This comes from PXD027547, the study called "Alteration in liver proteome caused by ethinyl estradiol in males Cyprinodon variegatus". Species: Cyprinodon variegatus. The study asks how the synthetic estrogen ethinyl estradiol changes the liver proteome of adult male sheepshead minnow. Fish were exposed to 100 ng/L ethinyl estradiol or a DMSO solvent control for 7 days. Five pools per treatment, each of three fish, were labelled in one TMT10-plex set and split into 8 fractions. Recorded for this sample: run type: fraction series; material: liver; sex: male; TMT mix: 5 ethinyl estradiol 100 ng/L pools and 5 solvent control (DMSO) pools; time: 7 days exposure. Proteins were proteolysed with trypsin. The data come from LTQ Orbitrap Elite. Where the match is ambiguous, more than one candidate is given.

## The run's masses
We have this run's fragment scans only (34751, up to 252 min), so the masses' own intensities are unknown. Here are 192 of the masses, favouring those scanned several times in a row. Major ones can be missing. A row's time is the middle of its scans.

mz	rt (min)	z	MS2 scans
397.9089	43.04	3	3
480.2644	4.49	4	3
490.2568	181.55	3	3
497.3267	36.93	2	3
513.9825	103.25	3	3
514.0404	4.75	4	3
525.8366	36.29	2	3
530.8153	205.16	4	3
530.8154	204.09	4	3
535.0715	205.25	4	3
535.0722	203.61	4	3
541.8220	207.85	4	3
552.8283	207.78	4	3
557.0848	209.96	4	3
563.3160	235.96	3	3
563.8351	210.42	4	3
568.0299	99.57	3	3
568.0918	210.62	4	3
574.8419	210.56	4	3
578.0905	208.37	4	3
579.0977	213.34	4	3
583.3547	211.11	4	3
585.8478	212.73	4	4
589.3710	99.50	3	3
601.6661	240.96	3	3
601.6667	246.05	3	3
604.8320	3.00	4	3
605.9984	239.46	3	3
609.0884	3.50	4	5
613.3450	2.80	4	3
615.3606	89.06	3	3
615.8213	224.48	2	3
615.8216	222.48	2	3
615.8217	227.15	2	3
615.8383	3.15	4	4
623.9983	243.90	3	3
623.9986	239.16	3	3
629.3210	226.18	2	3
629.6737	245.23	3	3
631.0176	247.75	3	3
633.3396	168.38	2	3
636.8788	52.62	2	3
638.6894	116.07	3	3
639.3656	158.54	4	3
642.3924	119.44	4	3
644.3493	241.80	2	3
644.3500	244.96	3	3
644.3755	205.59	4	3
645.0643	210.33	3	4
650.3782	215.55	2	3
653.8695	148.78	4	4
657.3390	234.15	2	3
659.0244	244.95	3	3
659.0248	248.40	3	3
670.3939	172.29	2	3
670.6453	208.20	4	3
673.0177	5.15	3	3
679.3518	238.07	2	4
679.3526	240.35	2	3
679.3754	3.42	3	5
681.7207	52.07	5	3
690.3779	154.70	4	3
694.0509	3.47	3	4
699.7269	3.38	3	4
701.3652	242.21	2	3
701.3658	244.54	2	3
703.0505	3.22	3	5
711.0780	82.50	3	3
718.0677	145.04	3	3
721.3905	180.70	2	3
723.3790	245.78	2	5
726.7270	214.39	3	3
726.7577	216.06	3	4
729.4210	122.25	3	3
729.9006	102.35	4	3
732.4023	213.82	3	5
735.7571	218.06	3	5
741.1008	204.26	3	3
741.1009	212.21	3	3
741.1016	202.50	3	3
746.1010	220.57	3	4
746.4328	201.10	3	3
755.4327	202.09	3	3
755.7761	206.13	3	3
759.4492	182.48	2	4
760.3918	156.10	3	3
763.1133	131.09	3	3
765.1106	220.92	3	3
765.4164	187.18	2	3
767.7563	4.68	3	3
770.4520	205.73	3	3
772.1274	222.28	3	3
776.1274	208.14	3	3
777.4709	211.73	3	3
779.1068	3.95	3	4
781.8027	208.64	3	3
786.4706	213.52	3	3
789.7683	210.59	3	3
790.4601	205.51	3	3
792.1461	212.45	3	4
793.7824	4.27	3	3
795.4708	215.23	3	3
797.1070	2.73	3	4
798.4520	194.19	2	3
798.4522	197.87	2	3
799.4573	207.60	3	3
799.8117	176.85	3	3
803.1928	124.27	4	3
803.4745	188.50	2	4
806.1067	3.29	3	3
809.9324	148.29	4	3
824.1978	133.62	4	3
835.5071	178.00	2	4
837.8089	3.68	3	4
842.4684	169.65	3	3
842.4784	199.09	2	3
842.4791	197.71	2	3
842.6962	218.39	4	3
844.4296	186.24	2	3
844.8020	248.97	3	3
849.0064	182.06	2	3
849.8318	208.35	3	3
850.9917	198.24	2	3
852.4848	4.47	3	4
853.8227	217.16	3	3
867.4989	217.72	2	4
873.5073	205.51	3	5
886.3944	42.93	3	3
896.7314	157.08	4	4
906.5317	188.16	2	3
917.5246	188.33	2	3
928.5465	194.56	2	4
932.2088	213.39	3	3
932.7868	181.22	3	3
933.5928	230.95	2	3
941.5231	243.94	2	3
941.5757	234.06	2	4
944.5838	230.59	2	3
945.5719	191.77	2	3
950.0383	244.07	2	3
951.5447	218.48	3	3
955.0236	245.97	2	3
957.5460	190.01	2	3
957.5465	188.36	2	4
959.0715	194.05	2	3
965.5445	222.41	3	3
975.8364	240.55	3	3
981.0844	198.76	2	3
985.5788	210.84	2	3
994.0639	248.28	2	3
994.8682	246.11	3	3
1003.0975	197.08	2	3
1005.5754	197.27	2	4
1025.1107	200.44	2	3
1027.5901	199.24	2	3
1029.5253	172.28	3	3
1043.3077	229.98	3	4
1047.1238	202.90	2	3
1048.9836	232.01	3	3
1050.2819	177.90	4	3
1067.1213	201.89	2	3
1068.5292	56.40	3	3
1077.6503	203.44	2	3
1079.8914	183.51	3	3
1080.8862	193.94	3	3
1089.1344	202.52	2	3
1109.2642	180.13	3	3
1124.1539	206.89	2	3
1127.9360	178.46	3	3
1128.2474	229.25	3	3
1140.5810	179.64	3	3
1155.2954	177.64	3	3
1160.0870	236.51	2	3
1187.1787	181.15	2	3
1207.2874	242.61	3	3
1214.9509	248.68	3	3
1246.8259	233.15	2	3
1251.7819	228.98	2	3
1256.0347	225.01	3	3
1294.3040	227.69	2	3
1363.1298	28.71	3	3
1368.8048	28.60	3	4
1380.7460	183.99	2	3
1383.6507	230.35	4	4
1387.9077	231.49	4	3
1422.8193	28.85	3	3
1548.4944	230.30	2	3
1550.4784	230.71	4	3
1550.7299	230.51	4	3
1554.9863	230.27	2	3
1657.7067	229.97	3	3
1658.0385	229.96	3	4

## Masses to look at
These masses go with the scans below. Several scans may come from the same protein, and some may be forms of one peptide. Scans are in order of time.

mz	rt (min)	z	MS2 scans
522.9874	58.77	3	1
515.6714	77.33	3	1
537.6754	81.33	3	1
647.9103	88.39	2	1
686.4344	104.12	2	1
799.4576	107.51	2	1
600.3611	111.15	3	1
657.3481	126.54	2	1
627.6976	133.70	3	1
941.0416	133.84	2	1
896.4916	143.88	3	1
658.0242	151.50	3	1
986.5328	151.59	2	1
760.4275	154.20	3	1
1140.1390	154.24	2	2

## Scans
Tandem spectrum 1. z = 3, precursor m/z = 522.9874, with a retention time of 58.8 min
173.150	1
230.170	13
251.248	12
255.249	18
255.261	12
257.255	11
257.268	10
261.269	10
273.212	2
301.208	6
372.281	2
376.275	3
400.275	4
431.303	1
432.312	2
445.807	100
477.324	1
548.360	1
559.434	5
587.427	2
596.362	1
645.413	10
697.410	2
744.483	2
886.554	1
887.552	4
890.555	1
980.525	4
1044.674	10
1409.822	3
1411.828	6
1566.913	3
Identified fragments: 376.275 -> y1, 596.362 -> y3, 697.410 -> y4, 980.525 -> y7, 587.427 -> b1, 559.434 -> a1, 230.170 -> cleaved tag
Candidate: [TMT6plex]-K[TMT6plex]PGETGYK[TMT6plex] [fairly high, 90%]
Source protein: 3-oxo-5-alpha-steroid 4-dehydrogenase (A0A3Q2G5P9)

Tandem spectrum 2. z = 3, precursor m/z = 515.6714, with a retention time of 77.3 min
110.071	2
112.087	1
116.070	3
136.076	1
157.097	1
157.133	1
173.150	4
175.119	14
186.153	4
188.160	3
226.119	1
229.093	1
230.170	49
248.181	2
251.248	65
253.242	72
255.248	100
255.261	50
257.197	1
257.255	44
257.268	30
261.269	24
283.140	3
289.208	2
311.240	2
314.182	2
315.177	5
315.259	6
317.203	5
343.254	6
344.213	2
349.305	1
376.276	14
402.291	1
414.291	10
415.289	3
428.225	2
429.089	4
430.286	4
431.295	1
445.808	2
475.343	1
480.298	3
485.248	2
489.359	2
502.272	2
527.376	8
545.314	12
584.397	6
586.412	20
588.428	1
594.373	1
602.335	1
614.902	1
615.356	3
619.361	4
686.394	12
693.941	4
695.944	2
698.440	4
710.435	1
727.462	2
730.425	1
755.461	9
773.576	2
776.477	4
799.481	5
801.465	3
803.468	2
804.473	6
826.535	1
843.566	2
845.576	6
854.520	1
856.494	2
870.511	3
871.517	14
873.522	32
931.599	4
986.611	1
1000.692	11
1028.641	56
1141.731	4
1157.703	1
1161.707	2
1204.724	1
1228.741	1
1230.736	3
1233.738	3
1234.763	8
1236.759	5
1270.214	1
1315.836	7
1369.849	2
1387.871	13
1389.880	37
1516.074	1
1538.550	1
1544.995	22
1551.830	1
Identified fragments: 376.276 -> y1, 489.359 -> y2, 586.412 -> y3, 1000.692 -> y5, 614.902 -> y7(2+), 317.203 -> b1, 430.286 -> b2, 545.314 -> b3, 602.335 -> b4, 480.298 -> b5(2+), 289.208 -> a1, 402.291 -> a2, 1544.995 -> precursor, 230.170 -> cleaved tag
Candidate: [TMT6plex]-SLDGK[TMT6plex]PIK[TMT6plex] [fairly high, 90%]
Source protein: RNA binding motif protein X-linked (A0A3Q2FP51)

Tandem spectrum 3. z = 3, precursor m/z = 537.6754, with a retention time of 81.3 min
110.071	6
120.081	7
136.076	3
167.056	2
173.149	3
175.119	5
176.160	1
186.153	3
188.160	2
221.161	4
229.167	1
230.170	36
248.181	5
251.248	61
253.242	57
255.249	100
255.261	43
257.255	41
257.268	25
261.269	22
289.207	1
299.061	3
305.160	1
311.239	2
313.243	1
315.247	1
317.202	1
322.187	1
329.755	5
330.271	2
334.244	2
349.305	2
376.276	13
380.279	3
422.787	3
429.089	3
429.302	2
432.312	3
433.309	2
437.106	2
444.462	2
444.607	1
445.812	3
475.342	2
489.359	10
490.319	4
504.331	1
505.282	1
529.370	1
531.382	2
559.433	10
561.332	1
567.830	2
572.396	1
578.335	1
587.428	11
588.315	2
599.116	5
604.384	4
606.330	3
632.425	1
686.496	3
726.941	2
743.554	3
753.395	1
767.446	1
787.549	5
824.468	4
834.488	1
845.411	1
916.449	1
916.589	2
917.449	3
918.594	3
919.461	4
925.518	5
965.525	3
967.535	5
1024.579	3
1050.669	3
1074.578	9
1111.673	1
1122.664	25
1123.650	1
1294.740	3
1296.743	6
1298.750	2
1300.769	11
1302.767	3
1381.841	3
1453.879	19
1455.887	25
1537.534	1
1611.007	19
Identified fragments: 376.276 -> y1, 489.359 -> y2, 604.384 -> y3, 767.446 -> y4, 824.468 -> y5, 925.518 -> y6, 1024.579 -> y7, 587.428 -> b1, 686.496 -> b2, 787.549 -> b3, 422.787 -> b4(2+), 1122.664 -> b6, 559.433 -> a1, 1611.007 -> precursor, 136.076 -> imm(Y), 230.170 -> cleaved tag
Candidate: [TMT6plex]-K[TMT6plex]VTGYDLK[TMT6plex] [fairly high, 90%]
Source protein: Haloacid dehalogenase-like hydrolase domain-containing 5 (A0A3Q2CB50)

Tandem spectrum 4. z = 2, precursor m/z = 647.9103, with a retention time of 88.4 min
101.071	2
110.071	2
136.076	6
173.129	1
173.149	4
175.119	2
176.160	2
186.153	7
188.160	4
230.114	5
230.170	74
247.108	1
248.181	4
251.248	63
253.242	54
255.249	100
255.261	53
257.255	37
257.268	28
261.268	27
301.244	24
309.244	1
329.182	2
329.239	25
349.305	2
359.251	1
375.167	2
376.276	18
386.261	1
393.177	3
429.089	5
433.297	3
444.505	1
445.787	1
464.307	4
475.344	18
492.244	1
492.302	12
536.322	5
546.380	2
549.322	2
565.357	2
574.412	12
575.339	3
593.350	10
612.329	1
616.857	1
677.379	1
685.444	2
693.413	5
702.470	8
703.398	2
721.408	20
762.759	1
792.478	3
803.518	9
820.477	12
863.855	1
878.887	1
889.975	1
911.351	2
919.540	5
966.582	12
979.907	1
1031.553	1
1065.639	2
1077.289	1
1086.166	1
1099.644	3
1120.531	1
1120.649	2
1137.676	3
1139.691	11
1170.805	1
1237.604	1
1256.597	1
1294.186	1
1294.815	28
Identified fragments: 376.276 -> y1, 475.344 -> y2, 574.412 -> y3, 702.470 -> y4, 803.518 -> y5, 966.582 -> y6, 329.239 -> b1, 492.302 -> b2, 593.350 -> b3, 721.408 -> b4, 820.477 -> b5, 919.540 -> b6, 359.251 -> y1-17, 685.444 -> y4-17, 575.339 -> b3-18, 703.398 -> b4-18, 301.244 -> a1, 464.307 -> a2, 565.357 -> a3, 693.413 -> a4, 792.478 -> a5, 1294.815 -> precursor, 329.182 -> int. TQV, 375.167 -> int. YTQ-18, 393.177 -> int. YTQ, 492.244 -> int. YTQV, 101.071 -> imm(Q), 136.076 -> imm(Y), 230.170 -> cleaved tag
Candidate: [TMT6plex]-VYTQVVK[TMT6plex] [high, 99%]
Source protein: Guanine deaminase (A0A3Q2FQQ5)

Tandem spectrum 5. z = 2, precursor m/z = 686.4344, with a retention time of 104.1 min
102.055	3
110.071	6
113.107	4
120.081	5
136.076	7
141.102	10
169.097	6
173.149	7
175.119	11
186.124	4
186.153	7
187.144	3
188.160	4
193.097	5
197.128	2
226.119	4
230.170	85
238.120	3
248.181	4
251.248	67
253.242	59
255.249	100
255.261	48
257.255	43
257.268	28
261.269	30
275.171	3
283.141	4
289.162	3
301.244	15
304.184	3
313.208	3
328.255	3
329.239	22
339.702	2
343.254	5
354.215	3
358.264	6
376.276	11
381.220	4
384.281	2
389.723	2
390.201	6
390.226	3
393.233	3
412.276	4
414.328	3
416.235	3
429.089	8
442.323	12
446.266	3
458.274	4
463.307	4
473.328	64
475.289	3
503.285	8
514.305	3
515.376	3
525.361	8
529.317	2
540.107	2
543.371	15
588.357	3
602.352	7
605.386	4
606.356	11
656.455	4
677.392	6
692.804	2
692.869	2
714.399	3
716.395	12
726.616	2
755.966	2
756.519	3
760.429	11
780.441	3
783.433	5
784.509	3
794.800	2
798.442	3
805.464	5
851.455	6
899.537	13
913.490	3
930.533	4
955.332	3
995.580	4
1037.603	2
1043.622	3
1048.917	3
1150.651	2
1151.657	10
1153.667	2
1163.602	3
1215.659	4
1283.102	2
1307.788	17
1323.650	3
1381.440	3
Identified fragments: 376.276 -> y1, 473.328 -> y2, 588.357 -> y3, 1043.622 -> y7, 329.239 -> b1, 442.323 -> b2, 543.371 -> b3, 656.455 -> b4, 784.509 -> b5, 899.537 -> b6, 358.264 -> y1-18, 525.361 -> b3-18, 301.244 -> a1, 414.328 -> a2, 515.376 -> a3, 756.519 -> a5, 230.170 -> cleaved tag
Candidate: [TMT6plex]-VLTIQDPK[TMT6plex] [high, 99%]
Source protein: Guanine deaminase (A0A3Q2FQQ5)

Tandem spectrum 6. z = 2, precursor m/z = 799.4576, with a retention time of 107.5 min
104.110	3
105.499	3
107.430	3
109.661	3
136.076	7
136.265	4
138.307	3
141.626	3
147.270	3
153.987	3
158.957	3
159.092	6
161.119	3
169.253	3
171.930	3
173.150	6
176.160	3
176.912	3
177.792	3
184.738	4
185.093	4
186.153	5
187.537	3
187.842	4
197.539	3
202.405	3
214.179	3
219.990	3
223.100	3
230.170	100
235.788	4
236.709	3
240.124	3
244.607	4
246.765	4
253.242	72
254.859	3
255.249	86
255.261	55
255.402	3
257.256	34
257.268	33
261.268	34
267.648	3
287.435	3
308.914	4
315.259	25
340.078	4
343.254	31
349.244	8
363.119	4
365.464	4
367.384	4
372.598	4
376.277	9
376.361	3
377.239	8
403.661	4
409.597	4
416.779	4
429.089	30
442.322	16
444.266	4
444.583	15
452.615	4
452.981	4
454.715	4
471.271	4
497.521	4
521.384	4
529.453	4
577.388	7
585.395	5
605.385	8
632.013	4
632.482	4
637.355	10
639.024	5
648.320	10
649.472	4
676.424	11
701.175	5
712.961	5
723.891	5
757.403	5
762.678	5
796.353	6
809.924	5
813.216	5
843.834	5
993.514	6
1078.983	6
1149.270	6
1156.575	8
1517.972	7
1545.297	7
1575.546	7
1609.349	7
Identified fragments: 376.277 -> y1, 637.355 -> y3, 993.514 -> y7, 1156.575 -> y8, 343.254 -> b1, 442.322 -> b2, 605.385 -> b3, 676.424 -> b4, 315.259 -> a1, 577.388 -> a3, 136.076 -> imm(Y), 230.170 -> cleaved tag
Candidate: [TMT6plex]-IVYAAVDC[Carbamidomethyl]TK[TMT6plex] [fairly high, 90%]
Source protein: Protein disulfide isomerase family A, member 5 (A0A3Q2GQW5)

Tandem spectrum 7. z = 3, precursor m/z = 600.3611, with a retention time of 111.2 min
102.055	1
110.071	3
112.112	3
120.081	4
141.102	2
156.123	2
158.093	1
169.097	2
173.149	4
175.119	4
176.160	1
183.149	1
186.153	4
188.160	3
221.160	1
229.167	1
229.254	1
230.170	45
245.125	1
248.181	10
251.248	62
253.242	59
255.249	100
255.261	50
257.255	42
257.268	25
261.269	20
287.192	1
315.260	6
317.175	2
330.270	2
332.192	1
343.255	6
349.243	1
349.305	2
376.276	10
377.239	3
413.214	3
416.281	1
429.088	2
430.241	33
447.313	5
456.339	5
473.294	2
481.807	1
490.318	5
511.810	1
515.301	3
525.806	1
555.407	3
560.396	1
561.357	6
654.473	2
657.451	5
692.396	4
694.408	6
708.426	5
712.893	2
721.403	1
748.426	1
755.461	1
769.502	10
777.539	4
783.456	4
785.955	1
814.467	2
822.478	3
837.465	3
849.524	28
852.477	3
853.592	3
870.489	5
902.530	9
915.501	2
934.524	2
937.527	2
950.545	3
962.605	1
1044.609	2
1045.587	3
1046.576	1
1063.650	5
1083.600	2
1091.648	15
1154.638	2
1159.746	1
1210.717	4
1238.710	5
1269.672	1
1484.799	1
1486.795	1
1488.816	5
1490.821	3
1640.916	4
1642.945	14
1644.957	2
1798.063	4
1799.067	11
Identified fragments: 376.276 -> y1, 490.318 -> y2, 561.357 -> y3, 708.426 -> y4, 837.465 -> y5, 950.545 -> y6, 377.239 -> b1, 849.524 -> b3, 962.605 -> b4, 481.807 -> b4(2+), 1091.648 -> b5, 1238.710 -> b6, 473.294 -> y2-17, 349.243 -> a1, 1063.650 -> a5, 1210.717 -> a6, 1799.067 -> precursor, 102.055 -> imm(E), 120.081 -> imm(F), 230.170 -> cleaved tag
Candidate: [TMT6plex]-FK[TMT6plex]DLEFANK[TMT6plex] [fairly high, 90%]
Source protein: Guanine deaminase (A0A3Q2FQQ5)

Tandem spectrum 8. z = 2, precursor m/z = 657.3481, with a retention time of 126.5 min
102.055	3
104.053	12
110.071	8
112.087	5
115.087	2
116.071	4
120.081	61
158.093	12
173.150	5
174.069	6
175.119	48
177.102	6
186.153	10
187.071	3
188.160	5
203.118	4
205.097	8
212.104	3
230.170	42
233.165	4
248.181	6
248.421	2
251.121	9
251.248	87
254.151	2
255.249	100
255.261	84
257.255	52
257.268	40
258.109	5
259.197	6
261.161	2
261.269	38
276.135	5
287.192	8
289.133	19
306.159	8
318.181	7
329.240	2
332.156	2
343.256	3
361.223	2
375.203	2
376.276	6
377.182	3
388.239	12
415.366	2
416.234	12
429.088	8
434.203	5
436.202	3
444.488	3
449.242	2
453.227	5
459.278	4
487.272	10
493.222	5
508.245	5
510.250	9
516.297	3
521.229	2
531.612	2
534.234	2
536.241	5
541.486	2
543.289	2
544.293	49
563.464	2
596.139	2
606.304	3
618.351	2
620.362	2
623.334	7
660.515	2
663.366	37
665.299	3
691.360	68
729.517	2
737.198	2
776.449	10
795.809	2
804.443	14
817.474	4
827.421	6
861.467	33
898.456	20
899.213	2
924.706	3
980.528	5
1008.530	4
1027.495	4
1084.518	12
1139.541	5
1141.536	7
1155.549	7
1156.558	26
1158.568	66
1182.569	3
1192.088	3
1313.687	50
Identified fragments: 175.119 -> y1, 306.159 -> y2, 453.227 -> y3, 510.250 -> y4, 623.334 -> y5, 827.421 -> y7, 898.456 -> y8, 1027.495 -> y9, 287.192 -> b1, 416.234 -> b2, 487.272 -> b3, 544.293 -> b4, 691.360 -> b5, 804.443 -> b6, 861.467 -> b7, 1008.530 -> b8, 158.093 -> y1-17, 289.133 -> y2-17, 436.202 -> y3-17, 493.222 -> y4-17, 606.304 -> y5-17, 259.197 -> a1, 388.239 -> a2, 459.278 -> a3, 516.297 -> a4, 663.366 -> a5, 776.449 -> a6, 1313.687 -> precursor, 258.109 -> int. EAG, 276.135 -> int. AGF, 318.181 -> int. GFI, 375.203 -> int. GFIG, 102.055 -> imm(E), 104.053 -> imm(M), 112.087 -> imm(R-17), 120.081 -> imm(F), 230.170 -> cleaved tag
Candidate: [TMT6plex]-GEAGFIGFMR [high, 99%]
Source protein: Protein disulfide isomerase family A, member 5 (A0A3Q2GQW5)

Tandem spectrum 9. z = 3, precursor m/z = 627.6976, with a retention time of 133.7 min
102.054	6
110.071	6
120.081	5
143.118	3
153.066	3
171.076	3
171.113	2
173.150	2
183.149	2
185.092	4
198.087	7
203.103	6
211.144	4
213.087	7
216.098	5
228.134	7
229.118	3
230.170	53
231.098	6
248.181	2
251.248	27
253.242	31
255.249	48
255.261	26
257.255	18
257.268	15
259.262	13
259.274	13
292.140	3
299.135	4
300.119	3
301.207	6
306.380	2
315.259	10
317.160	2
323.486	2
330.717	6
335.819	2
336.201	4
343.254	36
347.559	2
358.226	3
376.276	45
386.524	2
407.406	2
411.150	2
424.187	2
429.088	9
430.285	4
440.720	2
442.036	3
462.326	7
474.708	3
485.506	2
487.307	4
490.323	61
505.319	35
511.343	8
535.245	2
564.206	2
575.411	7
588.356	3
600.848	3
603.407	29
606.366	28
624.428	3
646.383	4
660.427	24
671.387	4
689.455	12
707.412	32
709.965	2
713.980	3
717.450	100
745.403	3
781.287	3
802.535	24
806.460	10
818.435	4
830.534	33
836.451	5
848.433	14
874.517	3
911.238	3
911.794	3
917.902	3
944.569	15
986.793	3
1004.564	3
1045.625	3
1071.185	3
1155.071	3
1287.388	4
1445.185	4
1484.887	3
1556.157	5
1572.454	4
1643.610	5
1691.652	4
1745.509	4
Identified fragments: 376.276 -> y1, 505.319 -> y2, 606.366 -> y3, 707.412 -> y4, 836.451 -> y5, 343.254 -> b1, 490.323 -> b2, 603.407 -> b3, 660.427 -> b4, 717.450 -> b5, 830.534 -> b6, 944.569 -> b7, 1045.625 -> b8, 487.307 -> y2-18, 588.356 -> y3-18, 315.259 -> a1, 462.326 -> a2, 575.411 -> a3, 689.455 -> a5, 802.535 -> a6, 143.118 -> int. IG-28, 171.113 -> int. IG, 185.092 -> int. TT-18, 198.087 -> int. NT-18, 203.103 -> int. TT, 213.087 -> int. TE-18, 216.098 -> int. NT, 228.134 -> int. LN, 231.098 -> int. TE, 102.054 -> imm(E), 120.081 -> imm(F), 230.170 -> cleaved tag
Candidate: [TMT6plex]-LFIGGLNTETTEK[TMT6plex] [high, 99%]
Source protein: RNA binding motif protein X-linked (A0A3Q2FP51)

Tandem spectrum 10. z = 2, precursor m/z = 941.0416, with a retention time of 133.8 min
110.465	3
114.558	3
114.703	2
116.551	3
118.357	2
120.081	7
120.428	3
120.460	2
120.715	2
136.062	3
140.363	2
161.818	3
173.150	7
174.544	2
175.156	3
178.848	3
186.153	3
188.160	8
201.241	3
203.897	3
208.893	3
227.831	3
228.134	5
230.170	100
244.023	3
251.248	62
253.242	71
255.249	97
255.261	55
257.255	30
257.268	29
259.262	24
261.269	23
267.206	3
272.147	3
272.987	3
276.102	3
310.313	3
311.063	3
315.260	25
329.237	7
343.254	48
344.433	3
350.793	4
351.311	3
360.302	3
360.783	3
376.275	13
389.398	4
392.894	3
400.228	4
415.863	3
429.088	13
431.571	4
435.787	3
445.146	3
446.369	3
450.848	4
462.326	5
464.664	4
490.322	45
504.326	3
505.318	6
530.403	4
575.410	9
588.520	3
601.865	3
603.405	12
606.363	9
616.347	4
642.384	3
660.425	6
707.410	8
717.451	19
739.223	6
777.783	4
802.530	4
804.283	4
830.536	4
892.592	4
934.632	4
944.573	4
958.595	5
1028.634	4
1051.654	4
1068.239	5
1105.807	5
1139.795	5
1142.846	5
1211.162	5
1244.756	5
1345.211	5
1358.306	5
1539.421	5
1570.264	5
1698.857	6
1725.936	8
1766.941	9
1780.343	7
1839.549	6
The same neutral mass as scan 9, at another charge and at about the same time. The peaks in common include that scan's b4, b5, b6, b7, y1, y2, y3 and y4.
Identified fragments: 376.275 -> y1, 505.318 -> y2, 606.363 -> y3, 707.410 -> y4, 343.254 -> b1, 490.322 -> b2, 603.405 -> b3, 660.425 -> b4, 717.451 -> b5, 830.536 -> b6, 944.573 -> b7, 315.260 -> a1, 462.326 -> a2, 575.410 -> a3, 228.134 -> int. IGG, 120.081 -> imm(F), 230.170 -> cleaved tag
Candidate: [TMT6plex]-LFIGGLNTETTEK[TMT6plex] [high, 99%]
Source protein: RNA binding motif protein X-linked (A0A3Q2FP51)

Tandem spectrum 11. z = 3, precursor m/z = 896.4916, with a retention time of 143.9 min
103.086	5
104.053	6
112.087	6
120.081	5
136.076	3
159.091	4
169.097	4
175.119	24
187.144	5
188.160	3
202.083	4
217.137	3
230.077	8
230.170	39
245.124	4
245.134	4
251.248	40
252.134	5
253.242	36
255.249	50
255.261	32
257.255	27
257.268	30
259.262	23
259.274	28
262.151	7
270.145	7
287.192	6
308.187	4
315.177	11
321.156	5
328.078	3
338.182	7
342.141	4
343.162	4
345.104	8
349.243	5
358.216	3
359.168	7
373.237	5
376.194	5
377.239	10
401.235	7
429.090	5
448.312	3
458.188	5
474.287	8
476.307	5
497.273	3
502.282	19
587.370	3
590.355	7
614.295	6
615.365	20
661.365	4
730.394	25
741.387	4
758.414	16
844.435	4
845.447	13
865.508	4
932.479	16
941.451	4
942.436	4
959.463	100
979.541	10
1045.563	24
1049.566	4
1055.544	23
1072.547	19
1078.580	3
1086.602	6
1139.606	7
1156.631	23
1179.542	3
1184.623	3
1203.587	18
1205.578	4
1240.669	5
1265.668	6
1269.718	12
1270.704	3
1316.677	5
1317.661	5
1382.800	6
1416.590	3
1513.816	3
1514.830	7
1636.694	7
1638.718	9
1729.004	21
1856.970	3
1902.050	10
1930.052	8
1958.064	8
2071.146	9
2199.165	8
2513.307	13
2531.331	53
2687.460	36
Identified fragments: 175.119 -> y1, 1514.830 -> y10, 1958.064 -> y15, 979.541 -> y15(2+), 2071.146 -> y16, 287.192 -> b1, 401.235 -> b2, 730.394 -> b5, 1086.602 -> b9, 1184.623 -> b18-17(2+), 373.237 -> a2, 2687.460 -> precursor, 112.087 -> imm(R-17), 120.081 -> imm(F), 230.170 -> cleaved tag
Candidate: [TMT6plex]-GNDTLSVVASEHRPFSTK[TMT6plex]QR [very low, 35%] or anything else [medium, 65%]
Source protein: Dihydropyrimidinase like 5b (A0A3Q2DH34), if the peptide is right

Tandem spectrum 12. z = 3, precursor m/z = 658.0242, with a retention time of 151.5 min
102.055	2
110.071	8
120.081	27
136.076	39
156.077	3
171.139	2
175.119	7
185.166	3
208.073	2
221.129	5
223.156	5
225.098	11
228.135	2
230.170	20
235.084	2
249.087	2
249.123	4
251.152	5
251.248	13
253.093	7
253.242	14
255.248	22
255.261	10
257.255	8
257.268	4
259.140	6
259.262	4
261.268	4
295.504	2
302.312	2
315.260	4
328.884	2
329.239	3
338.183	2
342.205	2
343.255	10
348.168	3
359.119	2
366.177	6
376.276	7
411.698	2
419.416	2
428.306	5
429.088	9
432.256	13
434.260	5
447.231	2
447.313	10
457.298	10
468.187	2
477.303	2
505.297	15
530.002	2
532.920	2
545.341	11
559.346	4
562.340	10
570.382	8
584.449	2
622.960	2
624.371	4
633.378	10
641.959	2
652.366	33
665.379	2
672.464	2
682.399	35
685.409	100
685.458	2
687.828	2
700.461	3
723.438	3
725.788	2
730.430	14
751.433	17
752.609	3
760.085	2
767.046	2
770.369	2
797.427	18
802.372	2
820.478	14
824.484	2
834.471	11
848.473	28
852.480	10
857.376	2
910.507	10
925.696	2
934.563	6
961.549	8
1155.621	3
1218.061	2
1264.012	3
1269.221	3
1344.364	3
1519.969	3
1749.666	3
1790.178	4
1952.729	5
Identified fragments: 376.276 -> y1, 447.313 -> y2, 562.340 -> y3, 633.378 -> y4, 730.430 -> y5, 434.260 -> b2, 505.297 -> b3, 652.366 -> b4, 751.433 -> b5, 852.480 -> b6, 834.471 -> b6-18, 477.303 -> a3, 624.371 -> a4, 723.438 -> a5, 824.484 -> a6, 102.055 -> imm(E), 120.081 -> imm(F), 230.170 -> cleaved tag
Candidate: [TMT6plex]-GFAFVTFENPADAK[TMT6plex] [high, 99%]
Source protein: RNA binding motif protein X-linked (A0A3Q2FP51)

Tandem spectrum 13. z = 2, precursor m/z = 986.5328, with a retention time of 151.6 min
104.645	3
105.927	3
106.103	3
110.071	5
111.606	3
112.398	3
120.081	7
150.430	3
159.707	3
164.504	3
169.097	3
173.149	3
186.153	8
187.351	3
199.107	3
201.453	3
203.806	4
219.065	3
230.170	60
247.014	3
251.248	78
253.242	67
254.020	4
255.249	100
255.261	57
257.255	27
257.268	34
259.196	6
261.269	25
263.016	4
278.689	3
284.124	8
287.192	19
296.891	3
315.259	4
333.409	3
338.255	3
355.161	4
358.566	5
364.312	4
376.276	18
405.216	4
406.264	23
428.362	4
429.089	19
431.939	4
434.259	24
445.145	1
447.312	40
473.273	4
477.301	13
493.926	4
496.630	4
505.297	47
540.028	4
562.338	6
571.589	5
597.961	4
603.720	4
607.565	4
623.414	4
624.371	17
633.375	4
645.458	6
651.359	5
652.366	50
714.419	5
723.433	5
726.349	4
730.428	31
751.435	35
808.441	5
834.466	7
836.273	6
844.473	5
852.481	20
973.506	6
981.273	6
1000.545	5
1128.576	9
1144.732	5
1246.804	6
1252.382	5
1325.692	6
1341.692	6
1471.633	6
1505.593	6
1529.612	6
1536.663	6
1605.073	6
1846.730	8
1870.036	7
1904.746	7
Same neutral mass as scan 12, at another charge and at about the same time. The peaks in common include scan 12's b4, b5, b6, y1, y2, y3, y4 and y5.
Identified fragments: 376.276 -> y1, 447.312 -> y2, 562.338 -> y3, 633.375 -> y4, 730.428 -> y5, 844.473 -> y6, 973.506 -> y7, 287.192 -> b1, 434.259 -> b2, 505.297 -> b3, 652.366 -> b4, 751.435 -> b5, 852.481 -> b6, 834.466 -> b6-18, 259.196 -> a1, 406.264 -> a2, 477.301 -> a3, 624.371 -> a4, 723.433 -> a5, 284.124 -> int. PAD, 355.161 -> int. PADA, 120.081 -> imm(F), 230.170 -> cleaved tag
Candidate: [TMT6plex]-GFAFVTFENPADAK[TMT6plex] [high, 99%]
Source protein: RNA binding motif protein X-linked (A0A3Q2FP51)

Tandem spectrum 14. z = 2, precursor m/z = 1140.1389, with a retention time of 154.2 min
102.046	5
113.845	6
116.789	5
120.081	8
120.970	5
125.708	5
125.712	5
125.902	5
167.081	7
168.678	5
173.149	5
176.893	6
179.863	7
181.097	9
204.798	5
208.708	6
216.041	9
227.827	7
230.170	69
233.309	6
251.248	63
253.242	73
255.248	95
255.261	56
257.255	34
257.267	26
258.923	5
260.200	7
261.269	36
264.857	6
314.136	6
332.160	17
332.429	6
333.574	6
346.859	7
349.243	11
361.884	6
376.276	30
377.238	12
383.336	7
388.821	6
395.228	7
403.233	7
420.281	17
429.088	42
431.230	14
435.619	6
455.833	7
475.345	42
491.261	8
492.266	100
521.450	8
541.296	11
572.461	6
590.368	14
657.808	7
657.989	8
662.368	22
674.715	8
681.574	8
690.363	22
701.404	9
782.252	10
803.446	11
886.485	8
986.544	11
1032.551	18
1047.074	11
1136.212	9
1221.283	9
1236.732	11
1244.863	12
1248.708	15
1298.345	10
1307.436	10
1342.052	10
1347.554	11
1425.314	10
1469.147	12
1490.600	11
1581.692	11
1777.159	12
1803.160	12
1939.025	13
Identified fragments: 376.276 -> y1, 475.345 -> y2, 590.368 -> y3, 377.238 -> b1, 492.266 -> b2, 690.363 -> b4, 803.446 -> b5, 1032.551 -> b7, 701.404 -> y4-17, 886.485 -> b6-18, 349.243 -> a1, 662.368 -> a4, 314.136 -> int. DPT, 332.160 -> int. PSF, 431.230 -> int. PSFV, 541.296 -> int. PTLTQ, 120.081 -> imm(F), 230.170 -> cleaved tag
Candidate: [TMT6plex]-FDPTLTQPSFVVQDVK[TMT6plex] [high, 99%]
Source protein: Haloacid dehalogenase-like hydrolase domain-containing 5 (A0A3Q2CB50)

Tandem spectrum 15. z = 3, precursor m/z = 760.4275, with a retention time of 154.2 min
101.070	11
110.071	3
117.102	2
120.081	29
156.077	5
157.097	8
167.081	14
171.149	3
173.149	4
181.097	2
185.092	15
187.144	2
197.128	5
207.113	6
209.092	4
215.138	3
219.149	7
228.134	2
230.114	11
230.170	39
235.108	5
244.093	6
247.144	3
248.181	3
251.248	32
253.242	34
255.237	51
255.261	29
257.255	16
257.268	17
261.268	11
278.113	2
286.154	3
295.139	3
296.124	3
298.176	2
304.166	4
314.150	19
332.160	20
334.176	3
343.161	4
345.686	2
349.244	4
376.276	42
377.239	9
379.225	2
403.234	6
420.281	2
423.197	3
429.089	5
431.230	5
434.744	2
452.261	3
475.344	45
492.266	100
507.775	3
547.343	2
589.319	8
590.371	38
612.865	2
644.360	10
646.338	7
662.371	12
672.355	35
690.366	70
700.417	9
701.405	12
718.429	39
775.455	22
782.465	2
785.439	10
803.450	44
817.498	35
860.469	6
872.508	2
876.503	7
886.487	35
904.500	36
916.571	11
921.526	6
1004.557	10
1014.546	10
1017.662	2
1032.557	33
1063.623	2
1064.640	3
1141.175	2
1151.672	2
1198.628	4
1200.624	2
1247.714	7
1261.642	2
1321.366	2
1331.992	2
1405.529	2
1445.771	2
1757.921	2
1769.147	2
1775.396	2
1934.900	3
Same neutral mass as scan 14, at another charge and at about the same time. Recurring here: that scan's b1, b2, b4, b5, b7, y1, y2 and y3.
Identified fragments: 376.276 -> y1, 475.344 -> y2, 590.371 -> y3, 718.429 -> y4, 817.498 -> y5, 916.571 -> y6, 1247.714 -> y9, 377.239 -> b1, 492.266 -> b2, 589.319 -> b3, 690.366 -> b4, 803.450 -> b5, 904.500 -> b6, 1032.557 -> b7, 700.417 -> y4-18, 701.405 -> y4-17, 672.355 -> b4-18, 785.439 -> b5-18, 886.487 -> b6-18, 1014.546 -> b7-18, 1198.628 -> b9-18, 349.244 -> a1, 662.371 -> a4, 775.455 -> a5, 876.503 -> a6, 1004.557 -> a7, 157.097 -> int. PS-28, 167.081 -> int. PS-18, 185.092 -> int. PS, 187.144 -> int. TL-28, 197.128 -> int. TL-18, 207.113 -> int. SF-28, 215.138 -> int. TL, 219.149 -> int. FV-28, 228.134 -> int. VQ, 230.114 -> int. TQ, 235.108 -> int. SF, 244.093 -> int. QD, 247.144 -> int. FV, 314.150 -> int. PSF-18, 332.160 -> int. PSF, 334.176 -> int. SFV, 343.161 -> int. VQD, 431.230 -> int. PSFV, 101.070 -> imm(Q), 120.081 -> imm(F), 230.170 -> cleaved tag
Candidate: [TMT6plex]-FDPTLTQPSFVVQDVK[TMT6plex] [high, 99%]
Source protein: Haloacid dehalogenase-like hydrolase domain-containing 5 (A0A3Q2CB50)

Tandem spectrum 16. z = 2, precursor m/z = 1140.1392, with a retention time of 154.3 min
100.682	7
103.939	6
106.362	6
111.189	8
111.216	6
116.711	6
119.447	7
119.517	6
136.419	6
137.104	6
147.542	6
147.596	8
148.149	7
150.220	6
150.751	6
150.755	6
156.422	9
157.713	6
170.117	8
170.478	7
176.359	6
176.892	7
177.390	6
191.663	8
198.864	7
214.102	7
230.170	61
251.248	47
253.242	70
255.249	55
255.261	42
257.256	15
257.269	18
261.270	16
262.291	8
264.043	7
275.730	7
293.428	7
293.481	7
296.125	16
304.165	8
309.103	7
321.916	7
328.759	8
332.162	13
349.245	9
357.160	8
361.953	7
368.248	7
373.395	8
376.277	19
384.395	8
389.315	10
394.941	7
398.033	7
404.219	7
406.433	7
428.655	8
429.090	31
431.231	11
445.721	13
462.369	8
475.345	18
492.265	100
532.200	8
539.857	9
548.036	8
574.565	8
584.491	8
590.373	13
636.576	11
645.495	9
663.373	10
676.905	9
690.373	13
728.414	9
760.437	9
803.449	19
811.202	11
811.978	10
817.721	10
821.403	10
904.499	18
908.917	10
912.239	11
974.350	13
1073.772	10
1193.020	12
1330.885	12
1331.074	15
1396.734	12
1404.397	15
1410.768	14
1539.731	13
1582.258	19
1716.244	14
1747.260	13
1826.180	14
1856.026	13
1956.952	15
The same precursor as scan 14 and at about the same time. Shared peaks include that scan's b2, b4, b5, y1, y2 and y3.
Identified fragments: 376.277 -> y1, 475.345 -> y2, 590.373 -> y3, 492.265 -> b2, 690.373 -> b4, 803.449 -> b5, 904.499 -> b6, 349.245 -> a1, 230.170 -> cleaved tag
Candidate: [TMT6plex]-FDPTLTQPSFVVQDVK[TMT6plex] [fairly high, 90%]
Source protein: Haloacid dehalogenase-like hydrolase domain-containing 5 (A0A3Q2CB50)

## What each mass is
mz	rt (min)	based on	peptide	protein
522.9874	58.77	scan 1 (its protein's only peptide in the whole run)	[TMT6plex]-K[TMT6plex]PGETGYK[TMT6plex]	3-oxo-5-alpha-steroid 4-dehydrogenase (A0A3Q2G5P9) (rests on one peptide)
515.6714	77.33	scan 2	[TMT6plex]-SLDGK[TMT6plex]PIK[TMT6plex]	RNA binding motif protein X-linked (A0A3Q2FP51)
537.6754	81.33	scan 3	[TMT6plex]-K[TMT6plex]VTGYDLK[TMT6plex]	Haloacid dehalogenase-like hydrolase domain-containing 5 (A0A3Q2CB50)
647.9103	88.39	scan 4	[TMT6plex]-VYTQVVK[TMT6plex]	Guanine deaminase (A0A3Q2FQQ5)
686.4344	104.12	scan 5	[TMT6plex]-VLTIQDPK[TMT6plex]	Guanine deaminase (A0A3Q2FQQ5)
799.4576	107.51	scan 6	[TMT6plex]-IVYAAVDC[Carbamidomethyl]TK[TMT6plex]	Protein disulfide isomerase family A, member 5 (A0A3Q2GQW5)
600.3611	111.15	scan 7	[TMT6plex]-FK[TMT6plex]DLEFANK[TMT6plex]	Guanine deaminase (A0A3Q2FQQ5)
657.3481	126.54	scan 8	[TMT6plex]-GEAGFIGFMR	Protein disulfide isomerase family A, member 5 (A0A3Q2GQW5)
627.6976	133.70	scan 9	[TMT6plex]-LFIGGLNTETTEK[TMT6plex]	RNA binding motif protein X-linked (A0A3Q2FP51)
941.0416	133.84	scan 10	[TMT6plex]-LFIGGLNTETTEK[TMT6plex]	RNA binding motif protein X-linked (A0A3Q2FP51)
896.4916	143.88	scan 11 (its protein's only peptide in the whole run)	[TMT6plex]-GNDTLSVVASEHRPFSTK[TMT6plex]QR (only a guess)	Dihydropyrimidinase like 5b (A0A3Q2DH34), if the peptide is right (rests on one peptide)
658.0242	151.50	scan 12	[TMT6plex]-GFAFVTFENPADAK[TMT6plex]	RNA binding motif protein X-linked (A0A3Q2FP51)
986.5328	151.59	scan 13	[TMT6plex]-GFAFVTFENPADAK[TMT6plex]	RNA binding motif protein X-linked (A0A3Q2FP51)
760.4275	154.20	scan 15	[TMT6plex]-FDPTLTQPSFVVQDVK[TMT6plex]	Haloacid dehalogenase-like hydrolase domain-containing 5 (A0A3Q2CB50)
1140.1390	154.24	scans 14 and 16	[TMT6plex]-FDPTLTQPSFVVQDVK[TMT6plex]	Haloacid dehalogenase-like hydrolase domain-containing 5 (A0A3Q2CB50)

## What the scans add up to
- Scans 2, 9, 10, 12 and 13: 3 peptides of RNA binding motif protein X-linked (A0A3Q2FP51). These scans cover residues 10-22, 50-63 and 73-80 of its 385 residues.
- Scans 3, 14, 15 and 16: 2 peptides of Haloacid dehalogenase-like hydrolase domain-containing 5 (A0A3Q2CB50). These scans cover residues 253-260 and 407-422 of its 437 residues.
- Scans 4, 5 and 7: 3 peptides of Guanine deaminase (A0A3Q2FQQ5). These scans cover residues 116-131 and 354-361 of its 451 residues.
- Scans 6 and 8: 2 peptides of Protein disulfide isomerase family A, member 5 (A0A3Q2GQW5). These scans cover residues 293-302 and 337-346 of its 363 residues.